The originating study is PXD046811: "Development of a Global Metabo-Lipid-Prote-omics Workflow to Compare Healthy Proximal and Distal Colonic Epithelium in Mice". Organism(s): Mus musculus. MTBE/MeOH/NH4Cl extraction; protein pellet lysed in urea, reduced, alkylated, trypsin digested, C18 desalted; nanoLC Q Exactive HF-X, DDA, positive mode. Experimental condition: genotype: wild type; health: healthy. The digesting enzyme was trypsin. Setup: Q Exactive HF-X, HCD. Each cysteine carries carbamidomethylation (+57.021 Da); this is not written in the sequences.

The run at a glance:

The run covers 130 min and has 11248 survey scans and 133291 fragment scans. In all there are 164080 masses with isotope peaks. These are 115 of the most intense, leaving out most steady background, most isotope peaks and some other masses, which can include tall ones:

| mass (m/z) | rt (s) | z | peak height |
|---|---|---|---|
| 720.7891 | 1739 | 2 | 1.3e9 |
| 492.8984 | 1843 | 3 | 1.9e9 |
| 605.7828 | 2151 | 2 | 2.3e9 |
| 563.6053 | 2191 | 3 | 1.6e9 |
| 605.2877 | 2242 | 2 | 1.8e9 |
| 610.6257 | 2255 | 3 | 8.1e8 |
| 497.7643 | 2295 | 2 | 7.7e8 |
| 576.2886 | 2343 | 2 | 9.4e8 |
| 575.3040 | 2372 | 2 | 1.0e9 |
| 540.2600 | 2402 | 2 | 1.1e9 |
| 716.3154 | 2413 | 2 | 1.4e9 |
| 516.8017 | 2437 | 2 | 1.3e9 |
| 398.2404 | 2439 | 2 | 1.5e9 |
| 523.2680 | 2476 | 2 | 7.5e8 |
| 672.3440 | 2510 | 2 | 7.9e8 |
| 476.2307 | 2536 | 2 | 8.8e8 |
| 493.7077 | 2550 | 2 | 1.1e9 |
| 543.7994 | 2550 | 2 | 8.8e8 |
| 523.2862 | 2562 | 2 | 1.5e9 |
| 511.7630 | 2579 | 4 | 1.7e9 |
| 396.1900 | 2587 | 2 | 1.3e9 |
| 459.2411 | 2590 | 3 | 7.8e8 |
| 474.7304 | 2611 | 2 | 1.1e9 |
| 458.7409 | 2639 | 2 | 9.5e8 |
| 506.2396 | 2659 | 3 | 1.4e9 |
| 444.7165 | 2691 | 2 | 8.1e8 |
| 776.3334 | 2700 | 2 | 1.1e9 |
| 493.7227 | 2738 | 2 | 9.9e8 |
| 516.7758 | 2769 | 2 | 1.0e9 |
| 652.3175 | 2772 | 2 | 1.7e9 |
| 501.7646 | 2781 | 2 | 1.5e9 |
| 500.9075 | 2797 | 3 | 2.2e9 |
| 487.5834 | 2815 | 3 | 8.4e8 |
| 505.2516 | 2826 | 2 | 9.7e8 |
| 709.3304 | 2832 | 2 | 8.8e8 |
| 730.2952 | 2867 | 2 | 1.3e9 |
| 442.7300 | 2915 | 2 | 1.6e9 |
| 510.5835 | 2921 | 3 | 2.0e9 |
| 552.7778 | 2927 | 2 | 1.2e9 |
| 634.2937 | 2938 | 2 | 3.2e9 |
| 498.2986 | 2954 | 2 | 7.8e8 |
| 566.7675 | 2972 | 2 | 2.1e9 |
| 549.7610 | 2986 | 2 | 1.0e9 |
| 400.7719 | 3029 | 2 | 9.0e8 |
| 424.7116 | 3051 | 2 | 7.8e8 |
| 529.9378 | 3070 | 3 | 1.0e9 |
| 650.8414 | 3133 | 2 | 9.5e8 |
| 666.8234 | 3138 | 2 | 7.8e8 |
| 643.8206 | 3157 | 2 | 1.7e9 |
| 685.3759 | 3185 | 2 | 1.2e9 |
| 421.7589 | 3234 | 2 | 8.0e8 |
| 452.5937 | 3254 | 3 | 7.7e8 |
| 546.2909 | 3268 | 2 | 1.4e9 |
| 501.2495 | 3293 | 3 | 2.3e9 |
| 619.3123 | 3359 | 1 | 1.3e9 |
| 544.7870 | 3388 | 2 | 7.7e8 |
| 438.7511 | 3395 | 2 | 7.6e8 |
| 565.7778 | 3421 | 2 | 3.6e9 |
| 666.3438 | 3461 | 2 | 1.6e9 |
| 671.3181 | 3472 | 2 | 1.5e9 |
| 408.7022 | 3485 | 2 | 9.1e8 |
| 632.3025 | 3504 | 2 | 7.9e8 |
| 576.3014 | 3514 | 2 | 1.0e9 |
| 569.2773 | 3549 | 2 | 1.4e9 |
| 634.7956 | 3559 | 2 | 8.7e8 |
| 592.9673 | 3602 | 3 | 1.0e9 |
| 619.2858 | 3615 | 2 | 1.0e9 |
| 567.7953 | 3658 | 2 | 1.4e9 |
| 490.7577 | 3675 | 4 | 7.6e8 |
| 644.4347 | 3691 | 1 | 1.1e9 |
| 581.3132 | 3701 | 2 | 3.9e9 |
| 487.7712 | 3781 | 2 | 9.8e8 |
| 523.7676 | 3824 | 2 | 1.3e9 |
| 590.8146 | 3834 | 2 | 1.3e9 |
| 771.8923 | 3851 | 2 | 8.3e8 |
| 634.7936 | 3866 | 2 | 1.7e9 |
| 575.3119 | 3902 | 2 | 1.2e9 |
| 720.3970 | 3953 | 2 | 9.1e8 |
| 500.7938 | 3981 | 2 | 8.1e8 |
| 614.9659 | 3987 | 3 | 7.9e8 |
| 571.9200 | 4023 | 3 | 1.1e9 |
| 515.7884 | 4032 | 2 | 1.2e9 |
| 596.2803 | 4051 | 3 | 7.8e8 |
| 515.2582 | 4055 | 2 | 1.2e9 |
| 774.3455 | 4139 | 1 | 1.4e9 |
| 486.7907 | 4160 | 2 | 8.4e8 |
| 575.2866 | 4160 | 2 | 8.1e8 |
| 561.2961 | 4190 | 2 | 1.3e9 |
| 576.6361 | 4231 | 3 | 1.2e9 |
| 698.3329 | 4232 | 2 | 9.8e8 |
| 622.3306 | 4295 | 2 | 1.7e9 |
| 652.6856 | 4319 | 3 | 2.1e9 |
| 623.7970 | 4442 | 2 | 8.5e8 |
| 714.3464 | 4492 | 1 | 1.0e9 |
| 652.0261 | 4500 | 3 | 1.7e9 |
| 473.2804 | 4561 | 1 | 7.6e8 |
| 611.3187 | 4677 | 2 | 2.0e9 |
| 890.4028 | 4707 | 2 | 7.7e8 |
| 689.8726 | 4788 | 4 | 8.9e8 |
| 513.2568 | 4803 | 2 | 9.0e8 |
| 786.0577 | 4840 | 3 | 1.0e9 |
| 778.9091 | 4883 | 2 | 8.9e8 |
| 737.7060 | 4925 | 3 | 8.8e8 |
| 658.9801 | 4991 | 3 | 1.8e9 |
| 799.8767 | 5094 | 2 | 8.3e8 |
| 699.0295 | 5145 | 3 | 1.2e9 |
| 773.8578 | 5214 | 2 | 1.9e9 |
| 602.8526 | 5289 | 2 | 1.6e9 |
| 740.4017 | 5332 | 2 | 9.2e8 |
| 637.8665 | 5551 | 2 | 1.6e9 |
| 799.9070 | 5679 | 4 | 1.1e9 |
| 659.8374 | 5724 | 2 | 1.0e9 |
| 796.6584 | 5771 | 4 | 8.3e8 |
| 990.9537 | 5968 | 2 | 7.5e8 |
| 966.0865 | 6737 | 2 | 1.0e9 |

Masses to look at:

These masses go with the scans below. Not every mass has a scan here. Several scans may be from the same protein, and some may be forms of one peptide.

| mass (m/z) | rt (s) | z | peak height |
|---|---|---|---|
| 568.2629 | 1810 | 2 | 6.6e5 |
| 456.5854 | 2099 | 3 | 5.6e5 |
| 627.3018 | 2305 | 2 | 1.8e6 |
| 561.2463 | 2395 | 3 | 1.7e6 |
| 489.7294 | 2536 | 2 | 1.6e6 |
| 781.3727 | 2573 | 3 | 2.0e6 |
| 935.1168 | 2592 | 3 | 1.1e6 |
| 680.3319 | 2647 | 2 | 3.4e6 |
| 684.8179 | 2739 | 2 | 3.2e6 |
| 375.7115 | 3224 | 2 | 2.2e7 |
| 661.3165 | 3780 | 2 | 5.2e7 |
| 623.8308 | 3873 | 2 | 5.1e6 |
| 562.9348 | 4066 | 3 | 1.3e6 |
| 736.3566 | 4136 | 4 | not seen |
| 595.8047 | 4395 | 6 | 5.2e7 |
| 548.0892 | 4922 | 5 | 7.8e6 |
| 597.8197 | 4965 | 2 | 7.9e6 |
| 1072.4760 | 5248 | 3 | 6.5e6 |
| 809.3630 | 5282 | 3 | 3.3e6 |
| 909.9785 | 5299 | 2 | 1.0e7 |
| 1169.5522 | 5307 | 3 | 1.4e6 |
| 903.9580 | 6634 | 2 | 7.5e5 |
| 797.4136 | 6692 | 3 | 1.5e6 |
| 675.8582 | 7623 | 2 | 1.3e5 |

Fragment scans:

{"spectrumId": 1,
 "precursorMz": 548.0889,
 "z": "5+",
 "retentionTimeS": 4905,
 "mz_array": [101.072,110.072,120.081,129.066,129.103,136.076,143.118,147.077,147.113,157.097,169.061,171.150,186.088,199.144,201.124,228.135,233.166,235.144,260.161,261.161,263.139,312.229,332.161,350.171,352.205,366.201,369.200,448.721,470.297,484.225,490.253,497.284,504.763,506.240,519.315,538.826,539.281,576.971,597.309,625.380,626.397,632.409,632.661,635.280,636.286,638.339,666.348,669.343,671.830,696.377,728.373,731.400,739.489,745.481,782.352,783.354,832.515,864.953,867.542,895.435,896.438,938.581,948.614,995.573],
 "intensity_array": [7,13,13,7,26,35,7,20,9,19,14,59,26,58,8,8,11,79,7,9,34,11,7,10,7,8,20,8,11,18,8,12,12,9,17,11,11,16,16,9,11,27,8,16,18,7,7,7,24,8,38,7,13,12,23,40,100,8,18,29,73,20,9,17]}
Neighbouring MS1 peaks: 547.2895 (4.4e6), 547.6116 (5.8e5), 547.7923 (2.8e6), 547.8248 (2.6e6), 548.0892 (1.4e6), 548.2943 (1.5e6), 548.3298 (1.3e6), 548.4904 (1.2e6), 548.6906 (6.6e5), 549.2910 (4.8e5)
Candidate sequences:
* SRPGVPHPDIQFHFLPSQVIDHGR, probable
From: Choline dehydrogenase, mitochondrial (Chdh, Q8BJ64)
Peak annotations: 369.200: y3 | 484.225: y4 | 597.309: y5 | 696.377: y6 | 504.763: y9++ | 669.343: y17+++ | 497.284: b5 | 731.400: b7 | 366.201: b7++ | 666.348: b12++ | 490.253: b13+++ | 539.281: b14+++ | 864.953: b15++ | 576.971: b15+++ | 638.339: b17+++ | 101.072: imm Q | 110.072: imm H | 120.081: imm F
Further peaks fit a co-eluting peptide: VYSILASTLK, 2+, precursor 547.83. Ions: 147.113: y1 | 263.139: b2 | 350.171: b3 | 519.315: y5 | 745.481: y7 | 832.515: y8 | 995.573: y9

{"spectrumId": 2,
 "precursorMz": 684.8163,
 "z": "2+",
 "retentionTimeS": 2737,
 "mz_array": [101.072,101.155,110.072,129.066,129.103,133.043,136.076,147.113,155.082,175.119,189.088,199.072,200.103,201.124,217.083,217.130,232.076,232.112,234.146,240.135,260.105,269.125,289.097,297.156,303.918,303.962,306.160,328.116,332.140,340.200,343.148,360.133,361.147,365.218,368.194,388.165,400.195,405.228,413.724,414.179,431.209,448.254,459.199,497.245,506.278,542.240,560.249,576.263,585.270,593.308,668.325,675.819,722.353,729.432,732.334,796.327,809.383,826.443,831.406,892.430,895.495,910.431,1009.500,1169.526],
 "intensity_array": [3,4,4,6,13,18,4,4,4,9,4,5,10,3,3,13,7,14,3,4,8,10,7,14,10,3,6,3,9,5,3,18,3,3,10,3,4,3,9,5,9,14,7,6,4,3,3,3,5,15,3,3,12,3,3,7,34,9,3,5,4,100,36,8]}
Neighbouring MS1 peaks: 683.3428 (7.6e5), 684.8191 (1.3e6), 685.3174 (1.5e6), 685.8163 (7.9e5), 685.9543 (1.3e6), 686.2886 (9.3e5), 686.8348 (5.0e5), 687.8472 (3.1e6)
Candidate sequences:
* AGACVTSESTVMR, confident
From: Protein adenylyltransferase SelO, mitochondrial (Selenoo, Q9DBC0)
Peak annotations: 175.119: y1 | 306.160: y2 | 405.228: y3 | 506.278: y4 | 593.308: y5 | 722.353: y6 | 809.383: y7 | 910.431: y8 | 1009.500: y9 | 1169.526: y10 | 585.270: y10++ | 129.066: b2 | 200.103: b3 | 360.133: b4 | 459.199: b5 | 560.249: b6 | 576.263: y10-H2O++ | 542.240: b6-H2O | 101.072: a2 | 332.140: a4 | 431.209: a5 | 675.819: precursor-H2O++ | 189.088: internal TS | 199.072: internal SE-H2O | 201.124: internal VT | 217.083: internal SE | 232.076: internal AC | 232.112: internal CV-CO | 260.105: internal CV | 289.097: internal GAC | 388.165: internal GACV | 133.043: imm C(cam)

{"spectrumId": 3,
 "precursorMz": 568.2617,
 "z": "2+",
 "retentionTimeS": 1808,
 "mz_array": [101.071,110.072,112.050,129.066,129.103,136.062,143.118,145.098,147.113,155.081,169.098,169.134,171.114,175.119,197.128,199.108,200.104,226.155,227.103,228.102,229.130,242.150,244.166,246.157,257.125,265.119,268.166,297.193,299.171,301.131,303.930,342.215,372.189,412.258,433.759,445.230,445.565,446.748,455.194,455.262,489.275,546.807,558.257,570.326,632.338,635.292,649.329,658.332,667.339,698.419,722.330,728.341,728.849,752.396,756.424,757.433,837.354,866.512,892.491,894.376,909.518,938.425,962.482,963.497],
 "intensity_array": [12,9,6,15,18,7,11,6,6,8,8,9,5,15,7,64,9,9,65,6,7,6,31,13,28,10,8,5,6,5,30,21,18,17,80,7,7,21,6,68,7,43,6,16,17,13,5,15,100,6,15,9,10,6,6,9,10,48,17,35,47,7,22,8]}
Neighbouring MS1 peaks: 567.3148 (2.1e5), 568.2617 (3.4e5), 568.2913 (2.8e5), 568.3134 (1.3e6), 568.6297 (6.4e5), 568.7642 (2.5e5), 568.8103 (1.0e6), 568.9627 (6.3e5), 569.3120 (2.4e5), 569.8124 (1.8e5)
Candidate sequences:
* AGIGDSGCTAAR, probable
From: Immunity-related GTPase family Q protein (Irgq, Q8VIM9)
Peak annotations: 175.119: y1 | 246.157: y2 | 635.292: y6 | 722.330: y7 | 837.354: y8 | 894.376: y9 | 129.066: b2 | 242.150: b3 | 299.171: b4 | 558.257: b7 | 229.130: y2-NH3 | 101.071: a2

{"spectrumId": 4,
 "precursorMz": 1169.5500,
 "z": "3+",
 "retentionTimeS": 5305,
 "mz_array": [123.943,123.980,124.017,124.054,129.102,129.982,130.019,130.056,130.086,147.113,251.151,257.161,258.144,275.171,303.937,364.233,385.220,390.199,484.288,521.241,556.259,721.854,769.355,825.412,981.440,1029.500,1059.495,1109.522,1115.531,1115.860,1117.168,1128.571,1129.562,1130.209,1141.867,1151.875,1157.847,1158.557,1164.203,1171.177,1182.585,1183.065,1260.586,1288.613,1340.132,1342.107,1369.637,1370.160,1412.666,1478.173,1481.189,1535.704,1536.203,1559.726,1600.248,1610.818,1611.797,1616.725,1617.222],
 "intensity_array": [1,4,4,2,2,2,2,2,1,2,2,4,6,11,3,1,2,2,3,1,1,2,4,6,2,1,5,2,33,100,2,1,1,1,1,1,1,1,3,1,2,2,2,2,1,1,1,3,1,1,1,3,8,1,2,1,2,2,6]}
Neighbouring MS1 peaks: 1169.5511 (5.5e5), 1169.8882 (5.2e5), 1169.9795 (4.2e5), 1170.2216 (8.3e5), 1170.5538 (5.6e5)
Candidate sequences: unidentified

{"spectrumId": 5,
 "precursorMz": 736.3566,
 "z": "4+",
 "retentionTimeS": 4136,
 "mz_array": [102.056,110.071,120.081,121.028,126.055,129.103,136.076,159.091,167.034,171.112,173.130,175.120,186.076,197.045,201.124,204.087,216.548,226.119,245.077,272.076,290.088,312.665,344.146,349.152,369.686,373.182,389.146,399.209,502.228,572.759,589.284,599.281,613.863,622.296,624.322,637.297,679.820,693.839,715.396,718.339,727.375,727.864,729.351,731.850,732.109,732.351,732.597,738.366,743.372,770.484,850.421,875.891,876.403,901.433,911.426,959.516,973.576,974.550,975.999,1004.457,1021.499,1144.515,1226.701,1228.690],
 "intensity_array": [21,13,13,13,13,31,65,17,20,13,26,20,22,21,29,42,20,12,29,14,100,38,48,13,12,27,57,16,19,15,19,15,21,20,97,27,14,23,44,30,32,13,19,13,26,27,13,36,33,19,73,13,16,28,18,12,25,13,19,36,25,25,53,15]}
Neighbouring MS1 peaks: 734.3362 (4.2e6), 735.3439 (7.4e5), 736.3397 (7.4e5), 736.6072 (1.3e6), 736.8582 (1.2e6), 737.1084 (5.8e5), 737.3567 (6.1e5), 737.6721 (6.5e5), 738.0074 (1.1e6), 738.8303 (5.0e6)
Candidate sequences:
* TRDPEKLASCDIVVDVGGEYNPQSHR, confident
From: MYG1 exonuclease (Myg1, Q9JK81)
Peak annotations: 175.120: y1 | 399.209: y3 | 624.322: y5 | 312.665: y5++ | 738.366: y6 | 369.686: y6++ | 901.433: y7 | 1144.515: y10 | 572.759: y10++ | 622.296: y11++ | 373.182: b3 | 599.281: b5 | 727.375: b6 | 637.297: b11++ | 693.839: b12++ | 743.372: b13++ | 850.421: b15++ | 1021.499: b19++ | 731.850: precursor-H2O++++ | 732.109: precursor-NH3++++ | 226.119: internal PQ | 102.056: imm E | 110.071: imm H | 136.076: imm Y

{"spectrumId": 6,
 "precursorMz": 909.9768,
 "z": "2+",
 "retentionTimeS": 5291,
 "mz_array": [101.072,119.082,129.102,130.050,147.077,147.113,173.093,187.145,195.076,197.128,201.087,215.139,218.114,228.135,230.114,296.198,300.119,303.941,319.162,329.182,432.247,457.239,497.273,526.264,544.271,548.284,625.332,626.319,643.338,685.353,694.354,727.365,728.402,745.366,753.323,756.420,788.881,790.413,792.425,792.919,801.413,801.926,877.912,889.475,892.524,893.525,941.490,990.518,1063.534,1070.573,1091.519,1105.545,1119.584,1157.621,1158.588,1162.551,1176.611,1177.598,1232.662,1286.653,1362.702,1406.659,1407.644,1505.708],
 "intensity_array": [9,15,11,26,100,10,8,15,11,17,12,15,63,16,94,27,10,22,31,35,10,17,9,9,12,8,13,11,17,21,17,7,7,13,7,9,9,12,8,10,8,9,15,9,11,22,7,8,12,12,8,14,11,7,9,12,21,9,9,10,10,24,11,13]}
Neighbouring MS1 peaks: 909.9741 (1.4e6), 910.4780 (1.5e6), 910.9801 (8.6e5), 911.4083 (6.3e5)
Candidate sequences:
* TQVQSVIDKASETLTAQ, confident
From: Apolipoprotein A-I (Apoa1, Q00623)
Peak annotations: 147.077: y1 | 218.114: y2 | 319.162: y3 | 432.247: y4 | 1063.534: y10 | 1176.611: y11 | 1362.702: y13 | 230.114: b2 | 329.182: b3 | 457.239: b4 | 544.271: b5 | 643.338: b6 | 756.420: b7 | 1070.573: b10 | 1157.621: b11 | 1286.653: b12 | 694.354: b13++ | 801.413: b15++ | 130.050: y1-NH3 | 201.087: y2-NH3 | 1158.588: y11-H2O | 526.264: b5-H2O | 625.332: b6-H2O | 626.319: b6-NH3 | 685.353: b13-H2O++ | 792.425: b15-H2O++ | 792.919: b15-NH3++ | 173.093: internal TA | 187.145: internal TL-CO | 197.128: internal TL-H2O | 215.139: internal TL | 228.135: internal QV | 101.072: imm Q

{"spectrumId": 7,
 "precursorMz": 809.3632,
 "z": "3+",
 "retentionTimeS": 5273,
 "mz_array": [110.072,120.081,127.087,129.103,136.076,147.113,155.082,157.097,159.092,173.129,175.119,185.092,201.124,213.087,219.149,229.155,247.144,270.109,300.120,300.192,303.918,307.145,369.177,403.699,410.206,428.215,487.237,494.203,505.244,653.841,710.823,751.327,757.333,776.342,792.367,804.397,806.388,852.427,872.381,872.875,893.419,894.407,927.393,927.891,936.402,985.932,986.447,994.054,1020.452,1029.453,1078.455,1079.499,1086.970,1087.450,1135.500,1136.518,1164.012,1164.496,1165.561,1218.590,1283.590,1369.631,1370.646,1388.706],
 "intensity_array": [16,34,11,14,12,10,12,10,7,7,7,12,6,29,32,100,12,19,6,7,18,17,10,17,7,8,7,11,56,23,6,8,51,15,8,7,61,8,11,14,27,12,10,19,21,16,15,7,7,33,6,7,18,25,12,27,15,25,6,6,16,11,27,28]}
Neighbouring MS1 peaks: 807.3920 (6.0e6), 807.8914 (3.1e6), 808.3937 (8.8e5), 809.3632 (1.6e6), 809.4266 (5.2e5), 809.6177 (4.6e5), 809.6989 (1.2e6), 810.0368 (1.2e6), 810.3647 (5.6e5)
Candidate sequences:
* VGPDSVQCYHFGWSPGFPTCK, confident
From: Complement factor H (Cfh, P06909)
Peak annotations: 147.113: y1 | 307.145: y2 | 505.244: y4 | 806.388: y7 | 403.699: y7++ | 893.419: y8 | 1079.499: y9 | 1136.518: y10 | 1283.590: y11 | 710.823: y12++ | 792.367: y13++ | 872.381: y14++ | 936.402: y15++ | 985.932: y16++ | 1029.453: y17++ | 1086.970: y18++ | 1135.500: y19++ | 757.333: y19+++ | 1164.012: y20++ | 776.342: y20+++ | 157.097: b2 | 369.177: b4 | 487.237: y4-H2O | 927.393: y15-H2O++ | 927.891: y15-NH3++ | 1020.452: y17-H2O++ | 1078.455: y18-NH3++ | 129.103: a2 | 127.087: internal GP-CO | 155.082: internal GP | 185.092: internal SP | 213.087: internal PD | 270.109: internal GPD | 300.120: internal PDS | 110.072: imm H | 120.081: imm F | 136.076: imm Y | 159.092: imm W | 872.875: y14++ iso1

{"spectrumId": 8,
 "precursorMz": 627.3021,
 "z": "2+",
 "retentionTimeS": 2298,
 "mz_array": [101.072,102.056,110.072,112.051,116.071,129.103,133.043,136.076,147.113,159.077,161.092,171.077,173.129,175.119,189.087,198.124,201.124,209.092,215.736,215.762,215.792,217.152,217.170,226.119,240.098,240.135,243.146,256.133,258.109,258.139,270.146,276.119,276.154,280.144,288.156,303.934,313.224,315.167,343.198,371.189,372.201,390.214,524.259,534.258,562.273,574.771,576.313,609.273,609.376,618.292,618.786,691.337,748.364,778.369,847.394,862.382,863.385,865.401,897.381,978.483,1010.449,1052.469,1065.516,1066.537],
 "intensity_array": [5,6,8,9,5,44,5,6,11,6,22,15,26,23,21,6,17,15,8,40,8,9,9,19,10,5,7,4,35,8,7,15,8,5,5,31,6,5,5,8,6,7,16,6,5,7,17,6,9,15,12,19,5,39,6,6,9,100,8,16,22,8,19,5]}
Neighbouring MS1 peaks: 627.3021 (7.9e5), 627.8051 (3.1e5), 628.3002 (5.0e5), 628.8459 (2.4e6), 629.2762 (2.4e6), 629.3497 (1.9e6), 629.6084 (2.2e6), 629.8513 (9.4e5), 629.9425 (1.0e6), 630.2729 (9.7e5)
Candidate sequences:
* TSSLSSDSSNLR, confident
From: Dysbindin domain-containing protein 2 (Dbndd2, Q9CRD4)
Peak annotations: 175.119: y1 | 576.313: y5 | 691.337: y6 | 778.369: y7 | 865.401: y8 | 978.483: y9 | 1065.516: y10 | 189.087: b2 | 276.119: b3 | 847.394: y8-H2O | 524.259: y10-H2O++ | 171.077: b2-H2O | 258.109: b3-H2O | 371.189: b4-H2O | 161.092: a2 | 618.292: precursor-H2O++ | 618.786: precursor-NH3++ | 173.129: internal SL-CO | 201.124: internal SL | 270.146: internal SSL-H2O | 288.156: internal SSL | 315.167: internal SNL

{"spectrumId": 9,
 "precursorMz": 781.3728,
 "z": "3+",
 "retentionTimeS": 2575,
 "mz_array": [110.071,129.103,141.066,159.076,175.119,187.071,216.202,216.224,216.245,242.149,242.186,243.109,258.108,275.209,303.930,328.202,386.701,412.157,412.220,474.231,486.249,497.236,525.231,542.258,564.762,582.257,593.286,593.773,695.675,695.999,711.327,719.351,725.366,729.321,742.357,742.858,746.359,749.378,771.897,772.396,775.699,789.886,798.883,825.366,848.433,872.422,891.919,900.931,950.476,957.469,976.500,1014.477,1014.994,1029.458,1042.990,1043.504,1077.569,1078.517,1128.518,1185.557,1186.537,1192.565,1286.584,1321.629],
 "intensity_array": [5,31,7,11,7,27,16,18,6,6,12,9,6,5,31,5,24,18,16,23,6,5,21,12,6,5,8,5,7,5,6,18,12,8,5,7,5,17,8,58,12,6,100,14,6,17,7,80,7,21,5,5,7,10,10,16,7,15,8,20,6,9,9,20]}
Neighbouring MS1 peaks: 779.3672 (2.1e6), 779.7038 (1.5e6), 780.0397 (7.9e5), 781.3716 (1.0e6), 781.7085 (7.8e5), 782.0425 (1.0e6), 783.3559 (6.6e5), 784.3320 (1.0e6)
Candidate sequences:
* GEAGNIGFP[+15.9949]GP[+15.9949]KGPSGDP[+15.9949]GKP[+15.9949]GER, likely
From: Collagen alpha-2(I) chain (Col1a2, Q01149), if the peptide is right
Peak annotations: 175.119: y1 | 474.231: y4 | 772.396: y7 | 386.701: y7++ | 1128.518: y11 | 564.762: y11++ | 1185.557: y12 | 593.286: y12++ | 742.357: y15++ | 798.883: y16++ | 872.422: y17++ | 900.931: y18++ | 957.469: y19++ | 1014.477: y20++ | 1042.990: y21++ | 695.675: y21+++ | 1078.517: y22++ | 187.071: b2 | 258.108: b3 | 542.258: b6 | 746.359: b8 | 1029.458: b11 | 789.886: y16-H2O++ | 891.919: y18-H2O++ | 525.231: b6-NH3 | 582.257: b7-NH3 | 729.321: b8-NH3 | 719.351: b16-H2O++ | 159.076: a2 | 775.699: precursor-NH3+++ | 242.149: internal P[+15.9949]K | 243.109: internal AGN | 412.220: internal P[+15.9949]GP[+15.9949]K | 742.858: y15++ iso1

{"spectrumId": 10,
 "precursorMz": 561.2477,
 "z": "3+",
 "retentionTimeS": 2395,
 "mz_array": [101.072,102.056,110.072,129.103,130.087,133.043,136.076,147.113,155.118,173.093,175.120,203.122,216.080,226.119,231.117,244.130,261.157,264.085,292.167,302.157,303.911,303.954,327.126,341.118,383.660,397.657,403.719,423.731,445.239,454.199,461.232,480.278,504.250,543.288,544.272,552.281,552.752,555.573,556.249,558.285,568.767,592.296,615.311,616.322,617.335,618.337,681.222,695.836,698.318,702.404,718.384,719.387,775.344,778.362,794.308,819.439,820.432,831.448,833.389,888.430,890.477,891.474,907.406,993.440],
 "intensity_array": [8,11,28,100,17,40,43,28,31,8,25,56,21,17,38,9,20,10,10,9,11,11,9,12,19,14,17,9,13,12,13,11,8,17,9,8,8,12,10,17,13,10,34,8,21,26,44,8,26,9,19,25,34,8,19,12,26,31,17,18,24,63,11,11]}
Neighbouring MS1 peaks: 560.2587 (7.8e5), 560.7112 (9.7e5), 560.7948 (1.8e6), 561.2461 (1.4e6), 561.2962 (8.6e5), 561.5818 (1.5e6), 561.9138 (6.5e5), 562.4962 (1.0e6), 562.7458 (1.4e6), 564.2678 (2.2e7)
Candidate sequences:
* CMDHHILCGPAENK, confident
From: Group 10 secretory phospholipase A2 (Pla2g10, Q9QXX3)
Peak annotations: 147.113: y1 | 261.157: y2 | 461.232: y4 | 231.117: y4++ | 558.285: y5 | 615.311: y6 | 775.344: y7 | 888.430: y8 | 695.836: y12++ | 681.222: b5 | 341.118: b5++ | 794.308: b6 | 397.657: b6++ | 907.406: b7 | 454.199: b7++ | 129.103: y1-H2O | 130.087: y1-NH3 | 244.130: y2-NH3 | 133.043: a1 | 264.085: a2 | 555.573: precursor-NH3+++ | 226.119: internal GPA | 102.056: imm E | 110.072: imm H

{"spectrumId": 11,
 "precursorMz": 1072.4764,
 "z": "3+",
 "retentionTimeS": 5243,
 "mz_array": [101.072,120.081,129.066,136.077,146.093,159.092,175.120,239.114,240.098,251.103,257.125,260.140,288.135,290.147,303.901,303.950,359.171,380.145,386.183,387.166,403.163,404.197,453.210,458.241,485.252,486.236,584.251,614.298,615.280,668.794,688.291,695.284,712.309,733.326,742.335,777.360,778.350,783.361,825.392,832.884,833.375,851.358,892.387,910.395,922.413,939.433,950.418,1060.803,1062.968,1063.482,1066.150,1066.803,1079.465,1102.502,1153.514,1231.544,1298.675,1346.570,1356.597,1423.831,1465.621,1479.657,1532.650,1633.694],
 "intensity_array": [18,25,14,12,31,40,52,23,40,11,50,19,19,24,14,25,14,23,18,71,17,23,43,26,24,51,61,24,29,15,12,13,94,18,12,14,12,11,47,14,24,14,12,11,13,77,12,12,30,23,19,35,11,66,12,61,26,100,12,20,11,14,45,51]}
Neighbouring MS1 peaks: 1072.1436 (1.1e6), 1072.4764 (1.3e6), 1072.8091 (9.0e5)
Candidate sequences: unidentified

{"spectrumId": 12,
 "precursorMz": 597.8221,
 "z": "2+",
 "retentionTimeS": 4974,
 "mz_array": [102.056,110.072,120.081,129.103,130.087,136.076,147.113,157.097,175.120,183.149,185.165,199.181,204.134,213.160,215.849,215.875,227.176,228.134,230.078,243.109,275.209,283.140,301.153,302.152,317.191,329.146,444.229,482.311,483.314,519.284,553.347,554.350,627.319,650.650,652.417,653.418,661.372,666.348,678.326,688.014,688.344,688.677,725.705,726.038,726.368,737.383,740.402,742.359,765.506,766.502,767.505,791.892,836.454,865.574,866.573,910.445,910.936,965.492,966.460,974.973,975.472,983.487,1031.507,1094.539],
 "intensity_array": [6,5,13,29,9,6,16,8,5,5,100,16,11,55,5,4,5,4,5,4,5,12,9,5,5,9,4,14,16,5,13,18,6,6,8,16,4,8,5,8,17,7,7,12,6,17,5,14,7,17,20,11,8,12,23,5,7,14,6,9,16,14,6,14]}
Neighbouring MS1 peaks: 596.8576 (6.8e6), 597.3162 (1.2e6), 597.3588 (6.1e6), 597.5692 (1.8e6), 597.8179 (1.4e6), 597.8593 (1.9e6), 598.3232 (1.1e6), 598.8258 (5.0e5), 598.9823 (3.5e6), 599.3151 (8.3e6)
Candidate sequences: unassigned
Part of the spectrum fits: GDGVVLVAPPLR, 2+, precursor 596.86. Ions: 175.120: y1 | 230.078: b3 | 329.146: b4 | 482.311: y4 | 553.347: y5 | 652.417: y6

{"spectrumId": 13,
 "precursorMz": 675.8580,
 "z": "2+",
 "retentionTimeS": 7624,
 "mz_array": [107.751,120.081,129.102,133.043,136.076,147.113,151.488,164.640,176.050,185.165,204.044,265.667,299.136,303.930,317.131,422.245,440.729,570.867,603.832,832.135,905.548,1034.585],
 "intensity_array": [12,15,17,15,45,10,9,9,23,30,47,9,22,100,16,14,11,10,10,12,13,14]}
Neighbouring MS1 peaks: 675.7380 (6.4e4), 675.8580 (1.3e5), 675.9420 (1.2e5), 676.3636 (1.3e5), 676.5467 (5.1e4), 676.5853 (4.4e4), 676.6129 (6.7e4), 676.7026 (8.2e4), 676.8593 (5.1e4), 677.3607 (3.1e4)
Candidate sequences:
* GCVEEALGFLKK, probable
From: Interferon induced protein with tetratricopeptide repeats 1B like 2 (Ifit1bl2, Q3U687)
Peak annotations: 147.113: y1 | 905.548: y8 | 1034.585: y9 | 317.131: b3 | 129.102: y1-H2O | 120.081: imm F | 133.043: imm C(cam)

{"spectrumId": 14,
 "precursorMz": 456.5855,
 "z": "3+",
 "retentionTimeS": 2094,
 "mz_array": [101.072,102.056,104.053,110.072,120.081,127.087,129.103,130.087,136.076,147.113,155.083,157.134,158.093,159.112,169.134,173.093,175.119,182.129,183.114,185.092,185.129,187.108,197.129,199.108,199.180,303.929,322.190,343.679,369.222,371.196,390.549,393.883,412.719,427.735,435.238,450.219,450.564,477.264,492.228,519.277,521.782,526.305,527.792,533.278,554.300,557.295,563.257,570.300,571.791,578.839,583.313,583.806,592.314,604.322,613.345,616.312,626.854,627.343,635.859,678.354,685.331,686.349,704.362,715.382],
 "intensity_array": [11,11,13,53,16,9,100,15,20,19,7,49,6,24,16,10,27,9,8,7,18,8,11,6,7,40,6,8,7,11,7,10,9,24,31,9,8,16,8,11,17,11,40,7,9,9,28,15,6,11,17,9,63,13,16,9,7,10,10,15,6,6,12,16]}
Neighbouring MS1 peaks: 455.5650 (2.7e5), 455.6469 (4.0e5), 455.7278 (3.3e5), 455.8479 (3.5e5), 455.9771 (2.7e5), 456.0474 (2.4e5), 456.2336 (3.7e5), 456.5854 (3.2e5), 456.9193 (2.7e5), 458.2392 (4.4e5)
Candidate sequences:
* ALETVGSRPPGQR, confident
From: Alpha-(1,3)-fucosyltransferase 4 (Fut4, Q11127)
Peak annotations: 175.119: y1 | 554.300: y5 | 427.735: y8++ | 477.264: y9++ | 527.792: y10++ | 592.314: y11++ | 185.129: b2 | 533.278: b11++ | 158.093: y1-NH3 | 519.277: y10-NH3++ | 583.313: y11-H2O++ | 583.806: y11-NH3++ | 157.134: a2 | 101.072: imm Q | 102.056: imm E

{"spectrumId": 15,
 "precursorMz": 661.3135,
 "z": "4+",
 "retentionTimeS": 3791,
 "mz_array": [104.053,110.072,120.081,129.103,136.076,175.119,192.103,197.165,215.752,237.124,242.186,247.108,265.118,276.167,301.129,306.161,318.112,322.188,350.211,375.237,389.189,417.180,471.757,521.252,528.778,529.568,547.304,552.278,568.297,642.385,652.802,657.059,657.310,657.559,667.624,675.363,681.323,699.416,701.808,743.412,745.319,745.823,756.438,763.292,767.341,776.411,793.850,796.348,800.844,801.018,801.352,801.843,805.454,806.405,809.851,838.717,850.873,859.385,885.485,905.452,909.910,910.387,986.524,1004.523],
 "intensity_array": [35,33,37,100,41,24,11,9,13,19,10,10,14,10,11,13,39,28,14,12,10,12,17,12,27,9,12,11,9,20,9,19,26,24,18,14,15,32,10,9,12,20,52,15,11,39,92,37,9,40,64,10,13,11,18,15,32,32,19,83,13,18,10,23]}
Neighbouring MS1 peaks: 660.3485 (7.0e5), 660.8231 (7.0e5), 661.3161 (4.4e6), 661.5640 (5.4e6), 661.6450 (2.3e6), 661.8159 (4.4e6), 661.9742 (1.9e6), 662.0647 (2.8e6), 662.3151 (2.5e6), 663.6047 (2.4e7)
Candidate sequences:
* KLTALDYHNPSGFNCKDETEFR, confident
From: RNA transcription, translation and transport factor protein (RTRAF, Q9CQE8)
Peak annotations: 175.119: y1 | 322.188: y2 | 552.278: y4 | 681.323: y5 | 796.348: y6 | 701.808: y11++ | 745.319: y12++ | 793.850: y13++ | 529.568: y13+++ | 850.873: y14++ | 667.624: y16+++ | 767.341: y19+++ | 801.018: y20+++ | 838.717: y21+++ | 242.186: b2 | 642.385: b6 | 805.454: b7 | 471.757: b8++ | 528.778: b9++ | 568.297: b10-H2O++ | 657.059: precursor-NH3++++ | 301.129: internal YH | 110.072: imm H | 120.081: imm F | 136.076: imm Y | 657.310: precursor-NH3++++ iso1 | 657.559: precursor-NH3++++ iso2 | 745.823: y12++ iso1 | 801.352: y20+++ iso1
Further peaks fit a co-eluting peptide: ADMVETQQLMR, 2+, precursor 661.31. Ions: 306.161: y2 | 318.112: b3 | 417.180: b4 | 547.304: y4 | 675.363: y5 | 776.411: y6 | 905.452: y7 | 1004.523: y8

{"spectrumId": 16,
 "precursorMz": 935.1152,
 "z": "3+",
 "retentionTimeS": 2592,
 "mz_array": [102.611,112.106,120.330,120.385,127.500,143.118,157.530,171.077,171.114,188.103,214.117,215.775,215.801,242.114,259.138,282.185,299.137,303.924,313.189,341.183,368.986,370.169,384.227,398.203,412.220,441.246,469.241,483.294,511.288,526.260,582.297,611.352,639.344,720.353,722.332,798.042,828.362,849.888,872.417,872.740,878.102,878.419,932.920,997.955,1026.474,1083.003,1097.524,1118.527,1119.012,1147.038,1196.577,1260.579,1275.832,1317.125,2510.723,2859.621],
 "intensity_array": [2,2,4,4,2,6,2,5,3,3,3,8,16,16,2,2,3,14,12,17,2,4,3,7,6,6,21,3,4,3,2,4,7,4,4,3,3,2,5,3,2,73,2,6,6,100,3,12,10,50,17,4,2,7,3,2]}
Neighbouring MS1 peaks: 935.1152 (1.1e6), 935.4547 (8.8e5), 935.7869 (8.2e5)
Candidate sequences:
* GIP[+15.9949]GAVGAP[+15.9949]GPAGASGDRGEAGAAGP[+15.9949]SGP[+15.9949]AGPR, unlikely
* GIP[+15.9949]GAVGAP[+15.9949]GPAGASGDRGEAGAAGPSGP[+15.9949]AGP[+15.9949]R, unlikely
* GIP[+15.9949]GAVGAP[+15.9949]GPAGASGDRGEAGAAGP[+15.9949]SGPAGP[+15.9949]R, unlikely
From: Collagen alpha-2(I) chain (Col1a2, Q01149), if the peptide is right
Peak annotations (best match): 1097.524: y13 | 720.353: y16++ | 849.888: y19++ | 997.955: y23++ | 1026.474: y24++ | 1083.003: y25++ | 1118.527: y26++ | 1147.038: y27++ | 1196.577: y28++ | 1260.579: y30++ | 1317.125: y31++ | 878.419: y31+++ | 171.114: b2 | 341.183: b4 | 412.220: b5 | 511.288: b6 | 639.344: b8 | 143.118: a2 | 313.189: a4 | 384.227: a5 | 483.294: a6 | 611.352: a8 | 171.077: internal P[+15.9949]G | 242.114: internal P[+15.9949]GA | 299.137: internal GAP[+15.9949]G | 398.203: internal P[+15.9949]GAVG | 469.241: internal P[+15.9949]GAVGA

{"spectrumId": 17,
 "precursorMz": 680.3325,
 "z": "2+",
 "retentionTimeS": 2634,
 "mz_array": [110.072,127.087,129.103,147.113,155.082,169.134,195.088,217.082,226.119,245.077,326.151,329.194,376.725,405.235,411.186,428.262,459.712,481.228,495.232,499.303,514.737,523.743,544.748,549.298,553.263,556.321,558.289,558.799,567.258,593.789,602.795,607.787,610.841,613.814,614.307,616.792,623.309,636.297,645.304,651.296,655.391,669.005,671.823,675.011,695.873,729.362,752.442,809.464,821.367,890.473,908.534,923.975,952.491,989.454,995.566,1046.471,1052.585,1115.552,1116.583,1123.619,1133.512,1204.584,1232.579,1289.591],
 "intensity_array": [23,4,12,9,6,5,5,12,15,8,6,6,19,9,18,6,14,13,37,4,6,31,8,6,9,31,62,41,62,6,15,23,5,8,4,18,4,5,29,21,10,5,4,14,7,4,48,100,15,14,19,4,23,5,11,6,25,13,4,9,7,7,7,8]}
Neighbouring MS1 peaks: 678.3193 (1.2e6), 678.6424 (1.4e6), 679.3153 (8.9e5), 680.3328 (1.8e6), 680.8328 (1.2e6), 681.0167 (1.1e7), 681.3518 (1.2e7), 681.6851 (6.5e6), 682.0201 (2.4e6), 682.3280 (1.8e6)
Candidate sequences:
* DEPQSQWDKVK, unlikely
From: Apolipoprotein A-I (Apoa1, Q00623), if the peptide is right
Peak annotations: 147.113: y1 | 890.473: y7 | 558.289: y9++ | 245.077: b2 | 129.103: y1-H2O | 329.194: y5-H2O++ | 549.298: y9-H2O++ | 613.814: y10-H2O++ | 614.307: y10-NH3++ | 217.082: a2 | 671.823: precursor-NH3++

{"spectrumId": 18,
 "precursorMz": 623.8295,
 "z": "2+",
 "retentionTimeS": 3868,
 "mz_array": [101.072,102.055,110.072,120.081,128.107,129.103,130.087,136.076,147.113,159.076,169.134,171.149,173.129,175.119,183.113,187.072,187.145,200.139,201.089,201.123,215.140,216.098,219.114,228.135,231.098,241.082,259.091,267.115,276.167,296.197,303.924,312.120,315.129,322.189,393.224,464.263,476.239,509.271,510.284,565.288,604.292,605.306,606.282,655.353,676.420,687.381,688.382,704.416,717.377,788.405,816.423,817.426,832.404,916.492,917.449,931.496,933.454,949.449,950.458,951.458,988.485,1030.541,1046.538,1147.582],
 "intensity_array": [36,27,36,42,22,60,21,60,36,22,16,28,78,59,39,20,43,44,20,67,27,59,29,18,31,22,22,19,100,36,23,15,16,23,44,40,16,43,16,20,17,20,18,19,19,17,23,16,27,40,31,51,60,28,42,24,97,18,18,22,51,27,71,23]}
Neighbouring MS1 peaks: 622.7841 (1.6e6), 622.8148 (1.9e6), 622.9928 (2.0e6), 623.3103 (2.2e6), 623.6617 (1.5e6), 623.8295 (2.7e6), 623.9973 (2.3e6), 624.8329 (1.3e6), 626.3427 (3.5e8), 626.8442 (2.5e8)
Candidate sequences: none found

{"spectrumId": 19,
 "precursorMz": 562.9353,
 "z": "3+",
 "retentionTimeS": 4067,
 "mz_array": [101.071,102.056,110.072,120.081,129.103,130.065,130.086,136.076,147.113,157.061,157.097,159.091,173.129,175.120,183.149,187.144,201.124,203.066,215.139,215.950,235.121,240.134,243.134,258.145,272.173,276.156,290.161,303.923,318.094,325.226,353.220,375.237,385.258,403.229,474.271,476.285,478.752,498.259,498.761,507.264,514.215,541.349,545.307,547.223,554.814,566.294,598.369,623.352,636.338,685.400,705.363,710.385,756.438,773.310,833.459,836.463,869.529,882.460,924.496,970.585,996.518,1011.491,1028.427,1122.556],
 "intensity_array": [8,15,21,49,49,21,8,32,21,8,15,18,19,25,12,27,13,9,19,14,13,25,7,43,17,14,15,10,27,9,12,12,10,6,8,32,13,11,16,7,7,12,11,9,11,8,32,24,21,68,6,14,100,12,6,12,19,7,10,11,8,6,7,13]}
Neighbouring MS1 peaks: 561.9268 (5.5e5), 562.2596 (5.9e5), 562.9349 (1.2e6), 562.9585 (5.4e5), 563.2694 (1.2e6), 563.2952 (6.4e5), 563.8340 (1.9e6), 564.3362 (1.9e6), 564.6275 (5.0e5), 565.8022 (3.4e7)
Candidate sequences:
* ESNPHPEWSFTTVR, probable
From: Serine/threonine-protein kinase 26 (Stk26, Q99JT2)
Peak annotations: 175.120: y1 | 375.237: y3 | 476.285: y4 | 623.352: y5 | 710.385: y6 | 1122.556: y9 | 547.223: b5-H2O | 102.056: a1 | 110.072: imm H | 120.081: imm F | 159.091: imm W
Further peaks fit a co-eluting peptide: GVTIASGGVLPR, 2+, precursor 563.83. Ions: 157.097: b2 | 258.145: b3 | 272.173: y2 | 385.258: y3 | 541.349: y5 | 598.369: y6 | 685.400: y7 | 756.438: y8 | 869.529: y9

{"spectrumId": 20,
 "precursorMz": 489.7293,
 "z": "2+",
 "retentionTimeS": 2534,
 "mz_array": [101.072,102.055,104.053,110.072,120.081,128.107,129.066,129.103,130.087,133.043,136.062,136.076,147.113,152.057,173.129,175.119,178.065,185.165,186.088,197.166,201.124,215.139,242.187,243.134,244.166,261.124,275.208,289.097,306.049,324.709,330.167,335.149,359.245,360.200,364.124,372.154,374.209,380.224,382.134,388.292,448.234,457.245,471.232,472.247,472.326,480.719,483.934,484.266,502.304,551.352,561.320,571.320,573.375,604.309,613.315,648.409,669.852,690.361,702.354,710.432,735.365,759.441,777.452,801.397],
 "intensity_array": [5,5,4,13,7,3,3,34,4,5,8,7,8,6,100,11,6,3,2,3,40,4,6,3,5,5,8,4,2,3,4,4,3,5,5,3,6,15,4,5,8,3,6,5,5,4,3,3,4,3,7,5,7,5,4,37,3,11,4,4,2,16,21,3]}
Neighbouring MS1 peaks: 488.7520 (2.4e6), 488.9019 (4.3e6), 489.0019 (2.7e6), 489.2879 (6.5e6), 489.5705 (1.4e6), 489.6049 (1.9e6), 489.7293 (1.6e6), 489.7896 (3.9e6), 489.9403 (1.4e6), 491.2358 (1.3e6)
Candidate sequences:
* CQELLCR, probable
From: Group 10 secretory phospholipase A2 (Pla2g10, Q9QXX3)
Peak annotations: 175.119: y1 | 335.149: y2 | 448.234: y3 | 561.320: y4 | 690.361: y5 | 289.097: b2 | 801.397: y6-NH3 | 133.043: a1 | 480.719: precursor-H2O++ | 101.072: imm Q | 102.055: imm E

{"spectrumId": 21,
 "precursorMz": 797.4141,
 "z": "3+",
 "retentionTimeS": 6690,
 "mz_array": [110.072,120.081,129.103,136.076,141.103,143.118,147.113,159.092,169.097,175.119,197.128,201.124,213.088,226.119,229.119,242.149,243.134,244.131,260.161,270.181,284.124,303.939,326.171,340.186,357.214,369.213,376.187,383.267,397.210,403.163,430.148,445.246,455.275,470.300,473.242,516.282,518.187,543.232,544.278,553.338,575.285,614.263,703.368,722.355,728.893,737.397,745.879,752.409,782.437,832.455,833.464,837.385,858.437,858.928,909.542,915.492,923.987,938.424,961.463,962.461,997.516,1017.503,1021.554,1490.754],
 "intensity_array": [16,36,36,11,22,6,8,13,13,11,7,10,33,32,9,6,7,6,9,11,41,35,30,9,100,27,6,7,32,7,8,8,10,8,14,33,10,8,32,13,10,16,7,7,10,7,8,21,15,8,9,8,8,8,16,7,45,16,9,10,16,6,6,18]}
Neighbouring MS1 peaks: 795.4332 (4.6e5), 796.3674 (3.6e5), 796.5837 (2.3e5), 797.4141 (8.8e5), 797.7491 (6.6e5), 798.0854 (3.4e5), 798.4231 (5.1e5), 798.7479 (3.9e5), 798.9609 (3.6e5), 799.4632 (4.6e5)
Candidate sequences:
* APDLFPSDFKFDTPVDKLPQL, probable
From: Transcription initiation factor IIB (Gtf2b, P62915)
Peak annotations: 260.161: y2 | 357.214: y3 | 470.300: y4 | 909.542: y8 | 455.275: y8++ | 923.987: y16++ | 997.516: y17++ | 169.097: b2 | 284.124: b3 | 397.210: b4 | 544.278: b5 | 242.149: y2-H2O | 243.134: y2-NH3 | 340.186: y3-NH3 | 141.103: a2 | 369.213: a4 | 516.282: a5 | 326.171: internal PDL | 376.187: internal DLF | 445.246: internal LFPS | 473.242: internal PDLF | 553.338: internal PVDKL | 575.285: internal PSDFK | 722.355: internal PSDFKF | 120.081: imm F

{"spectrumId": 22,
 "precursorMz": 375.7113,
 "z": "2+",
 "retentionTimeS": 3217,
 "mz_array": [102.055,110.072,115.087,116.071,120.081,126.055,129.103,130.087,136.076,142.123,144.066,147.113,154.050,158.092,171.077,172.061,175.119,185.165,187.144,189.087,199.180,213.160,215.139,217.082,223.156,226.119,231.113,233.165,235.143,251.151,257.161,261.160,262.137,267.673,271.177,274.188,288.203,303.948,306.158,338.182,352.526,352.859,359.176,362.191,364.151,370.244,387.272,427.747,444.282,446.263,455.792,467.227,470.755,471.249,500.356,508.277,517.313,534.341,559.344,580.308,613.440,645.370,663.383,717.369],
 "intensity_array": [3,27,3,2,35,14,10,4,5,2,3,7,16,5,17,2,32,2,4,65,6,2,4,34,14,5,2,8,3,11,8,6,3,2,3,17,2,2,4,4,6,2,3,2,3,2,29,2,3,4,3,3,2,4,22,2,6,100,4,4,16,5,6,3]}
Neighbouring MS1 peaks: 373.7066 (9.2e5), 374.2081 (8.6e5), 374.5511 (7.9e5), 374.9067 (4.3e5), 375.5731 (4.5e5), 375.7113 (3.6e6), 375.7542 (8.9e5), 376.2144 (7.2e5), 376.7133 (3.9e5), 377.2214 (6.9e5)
Candidate sequences: no confident match

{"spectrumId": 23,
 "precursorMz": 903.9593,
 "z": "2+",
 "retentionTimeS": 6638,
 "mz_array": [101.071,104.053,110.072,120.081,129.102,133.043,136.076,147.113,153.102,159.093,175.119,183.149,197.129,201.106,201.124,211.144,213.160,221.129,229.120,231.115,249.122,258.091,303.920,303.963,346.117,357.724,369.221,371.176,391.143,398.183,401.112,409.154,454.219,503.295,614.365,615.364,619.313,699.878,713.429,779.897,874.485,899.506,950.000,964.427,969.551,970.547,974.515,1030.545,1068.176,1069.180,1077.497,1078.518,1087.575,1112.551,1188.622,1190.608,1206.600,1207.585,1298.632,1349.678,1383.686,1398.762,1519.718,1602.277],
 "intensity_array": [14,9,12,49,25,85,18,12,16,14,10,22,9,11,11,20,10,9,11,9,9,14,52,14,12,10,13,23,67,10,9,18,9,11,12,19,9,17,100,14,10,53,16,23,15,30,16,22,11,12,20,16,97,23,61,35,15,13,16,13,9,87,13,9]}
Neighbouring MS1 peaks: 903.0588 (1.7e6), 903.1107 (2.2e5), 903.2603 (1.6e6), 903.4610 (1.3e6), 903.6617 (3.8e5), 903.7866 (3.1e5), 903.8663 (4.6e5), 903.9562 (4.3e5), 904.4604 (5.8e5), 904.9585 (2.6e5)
Candidate sequences:
* FTCPLTGMWPINTLR, confident
From: Beta-2-glycoprotein 1 (Apoh, Q01339)
Peak annotations: 175.119: y1 | 503.295: y4 | 713.429: y6 | 899.506: y7 | 1030.545: y8 | 1087.575: y9 | 1188.622: y10 | 1398.762: y12 | 699.878: y12++ | 779.897: y13++ | 249.122: b2 | 409.154: b3 | 1519.718: b13 | 231.115: b2-H2O | 391.143: b3-H2O | 221.129: a2 | 183.149: internal PL-CO | 211.144: internal PL | 258.091: internal CP | 371.176: internal CPL | 104.053: imm M | 120.081: imm F | 133.043: imm C(cam) | 159.093: imm W

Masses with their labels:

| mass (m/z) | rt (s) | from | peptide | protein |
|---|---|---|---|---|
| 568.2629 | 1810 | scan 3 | AGIGDSGCTAAR | Irgq |
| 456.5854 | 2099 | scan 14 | ALETVGSRPPGQR | Fut4 |
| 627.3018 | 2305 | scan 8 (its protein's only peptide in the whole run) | TSSLSSDSSNLR | Dbndd2 (rests on one peptide) |
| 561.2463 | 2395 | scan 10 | CMDHHILCGPAENK | Pla2g10 |
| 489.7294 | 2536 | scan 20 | CQELLCR | Pla2g10 |
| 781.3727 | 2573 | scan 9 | GEAGNIGFP[+15.9949]GP[+15.9949]KGPSGDP[+15.9949]GKP[+15.9949]GER (uncertain) | Col1a2, if the peptide is right |
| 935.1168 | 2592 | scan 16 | GIP[+15.9949]GAVGAP[+15.9949]GPAGASGDRGEAGAAGP[+15.9949]SGP[+15.9949]AGPR (only a guess) | Col1a2, if the peptide is right |
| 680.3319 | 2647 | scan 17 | DEPQSQWDKVK (only a guess) | Apoa1, if the peptide is right |
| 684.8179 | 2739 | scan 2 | AGACVTSESTVMR | Selenoo |
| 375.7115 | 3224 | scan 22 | unknown | - |
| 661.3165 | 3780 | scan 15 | KLTALDYHNPSGFNCKDETEFR | RTRAF |
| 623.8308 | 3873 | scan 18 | unknown | - |
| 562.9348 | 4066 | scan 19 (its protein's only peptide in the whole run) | ESNPHPEWSFTTVR | Stk26 (rests on one peptide) |
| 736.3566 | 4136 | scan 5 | TRDPEKLASCDIVVDVGGEYNPQSHR | Myg1 |
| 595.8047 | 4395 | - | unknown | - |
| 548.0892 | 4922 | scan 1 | SRPGVPHPDIQFHFLPSQVIDHGR | Chdh |
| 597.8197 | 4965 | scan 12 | unknown | - |
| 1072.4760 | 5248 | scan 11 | unknown | - |
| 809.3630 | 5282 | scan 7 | VGPDSVQCYHFGWSPGFPTCK | Cfh |
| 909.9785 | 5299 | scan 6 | TQVQSVIDKASETLTAQ | Apoa1 |
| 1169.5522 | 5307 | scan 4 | unknown | - |
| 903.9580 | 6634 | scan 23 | FTCPLTGMWPINTLR | Apoh |
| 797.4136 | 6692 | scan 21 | APDLFPSDFKFDTPVDKLPQL | Gtf2b |
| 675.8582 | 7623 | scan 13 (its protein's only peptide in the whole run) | GCVEEALGFLKK | Ifit1bl2 (rests on one peptide) |

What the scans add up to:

- Scans 10 and 20: 2 peptides of Group 10 secretory phospholipase A2 (Pla2g10, Q9QXX3). These scans cover residues 97-117 of its 151 residues.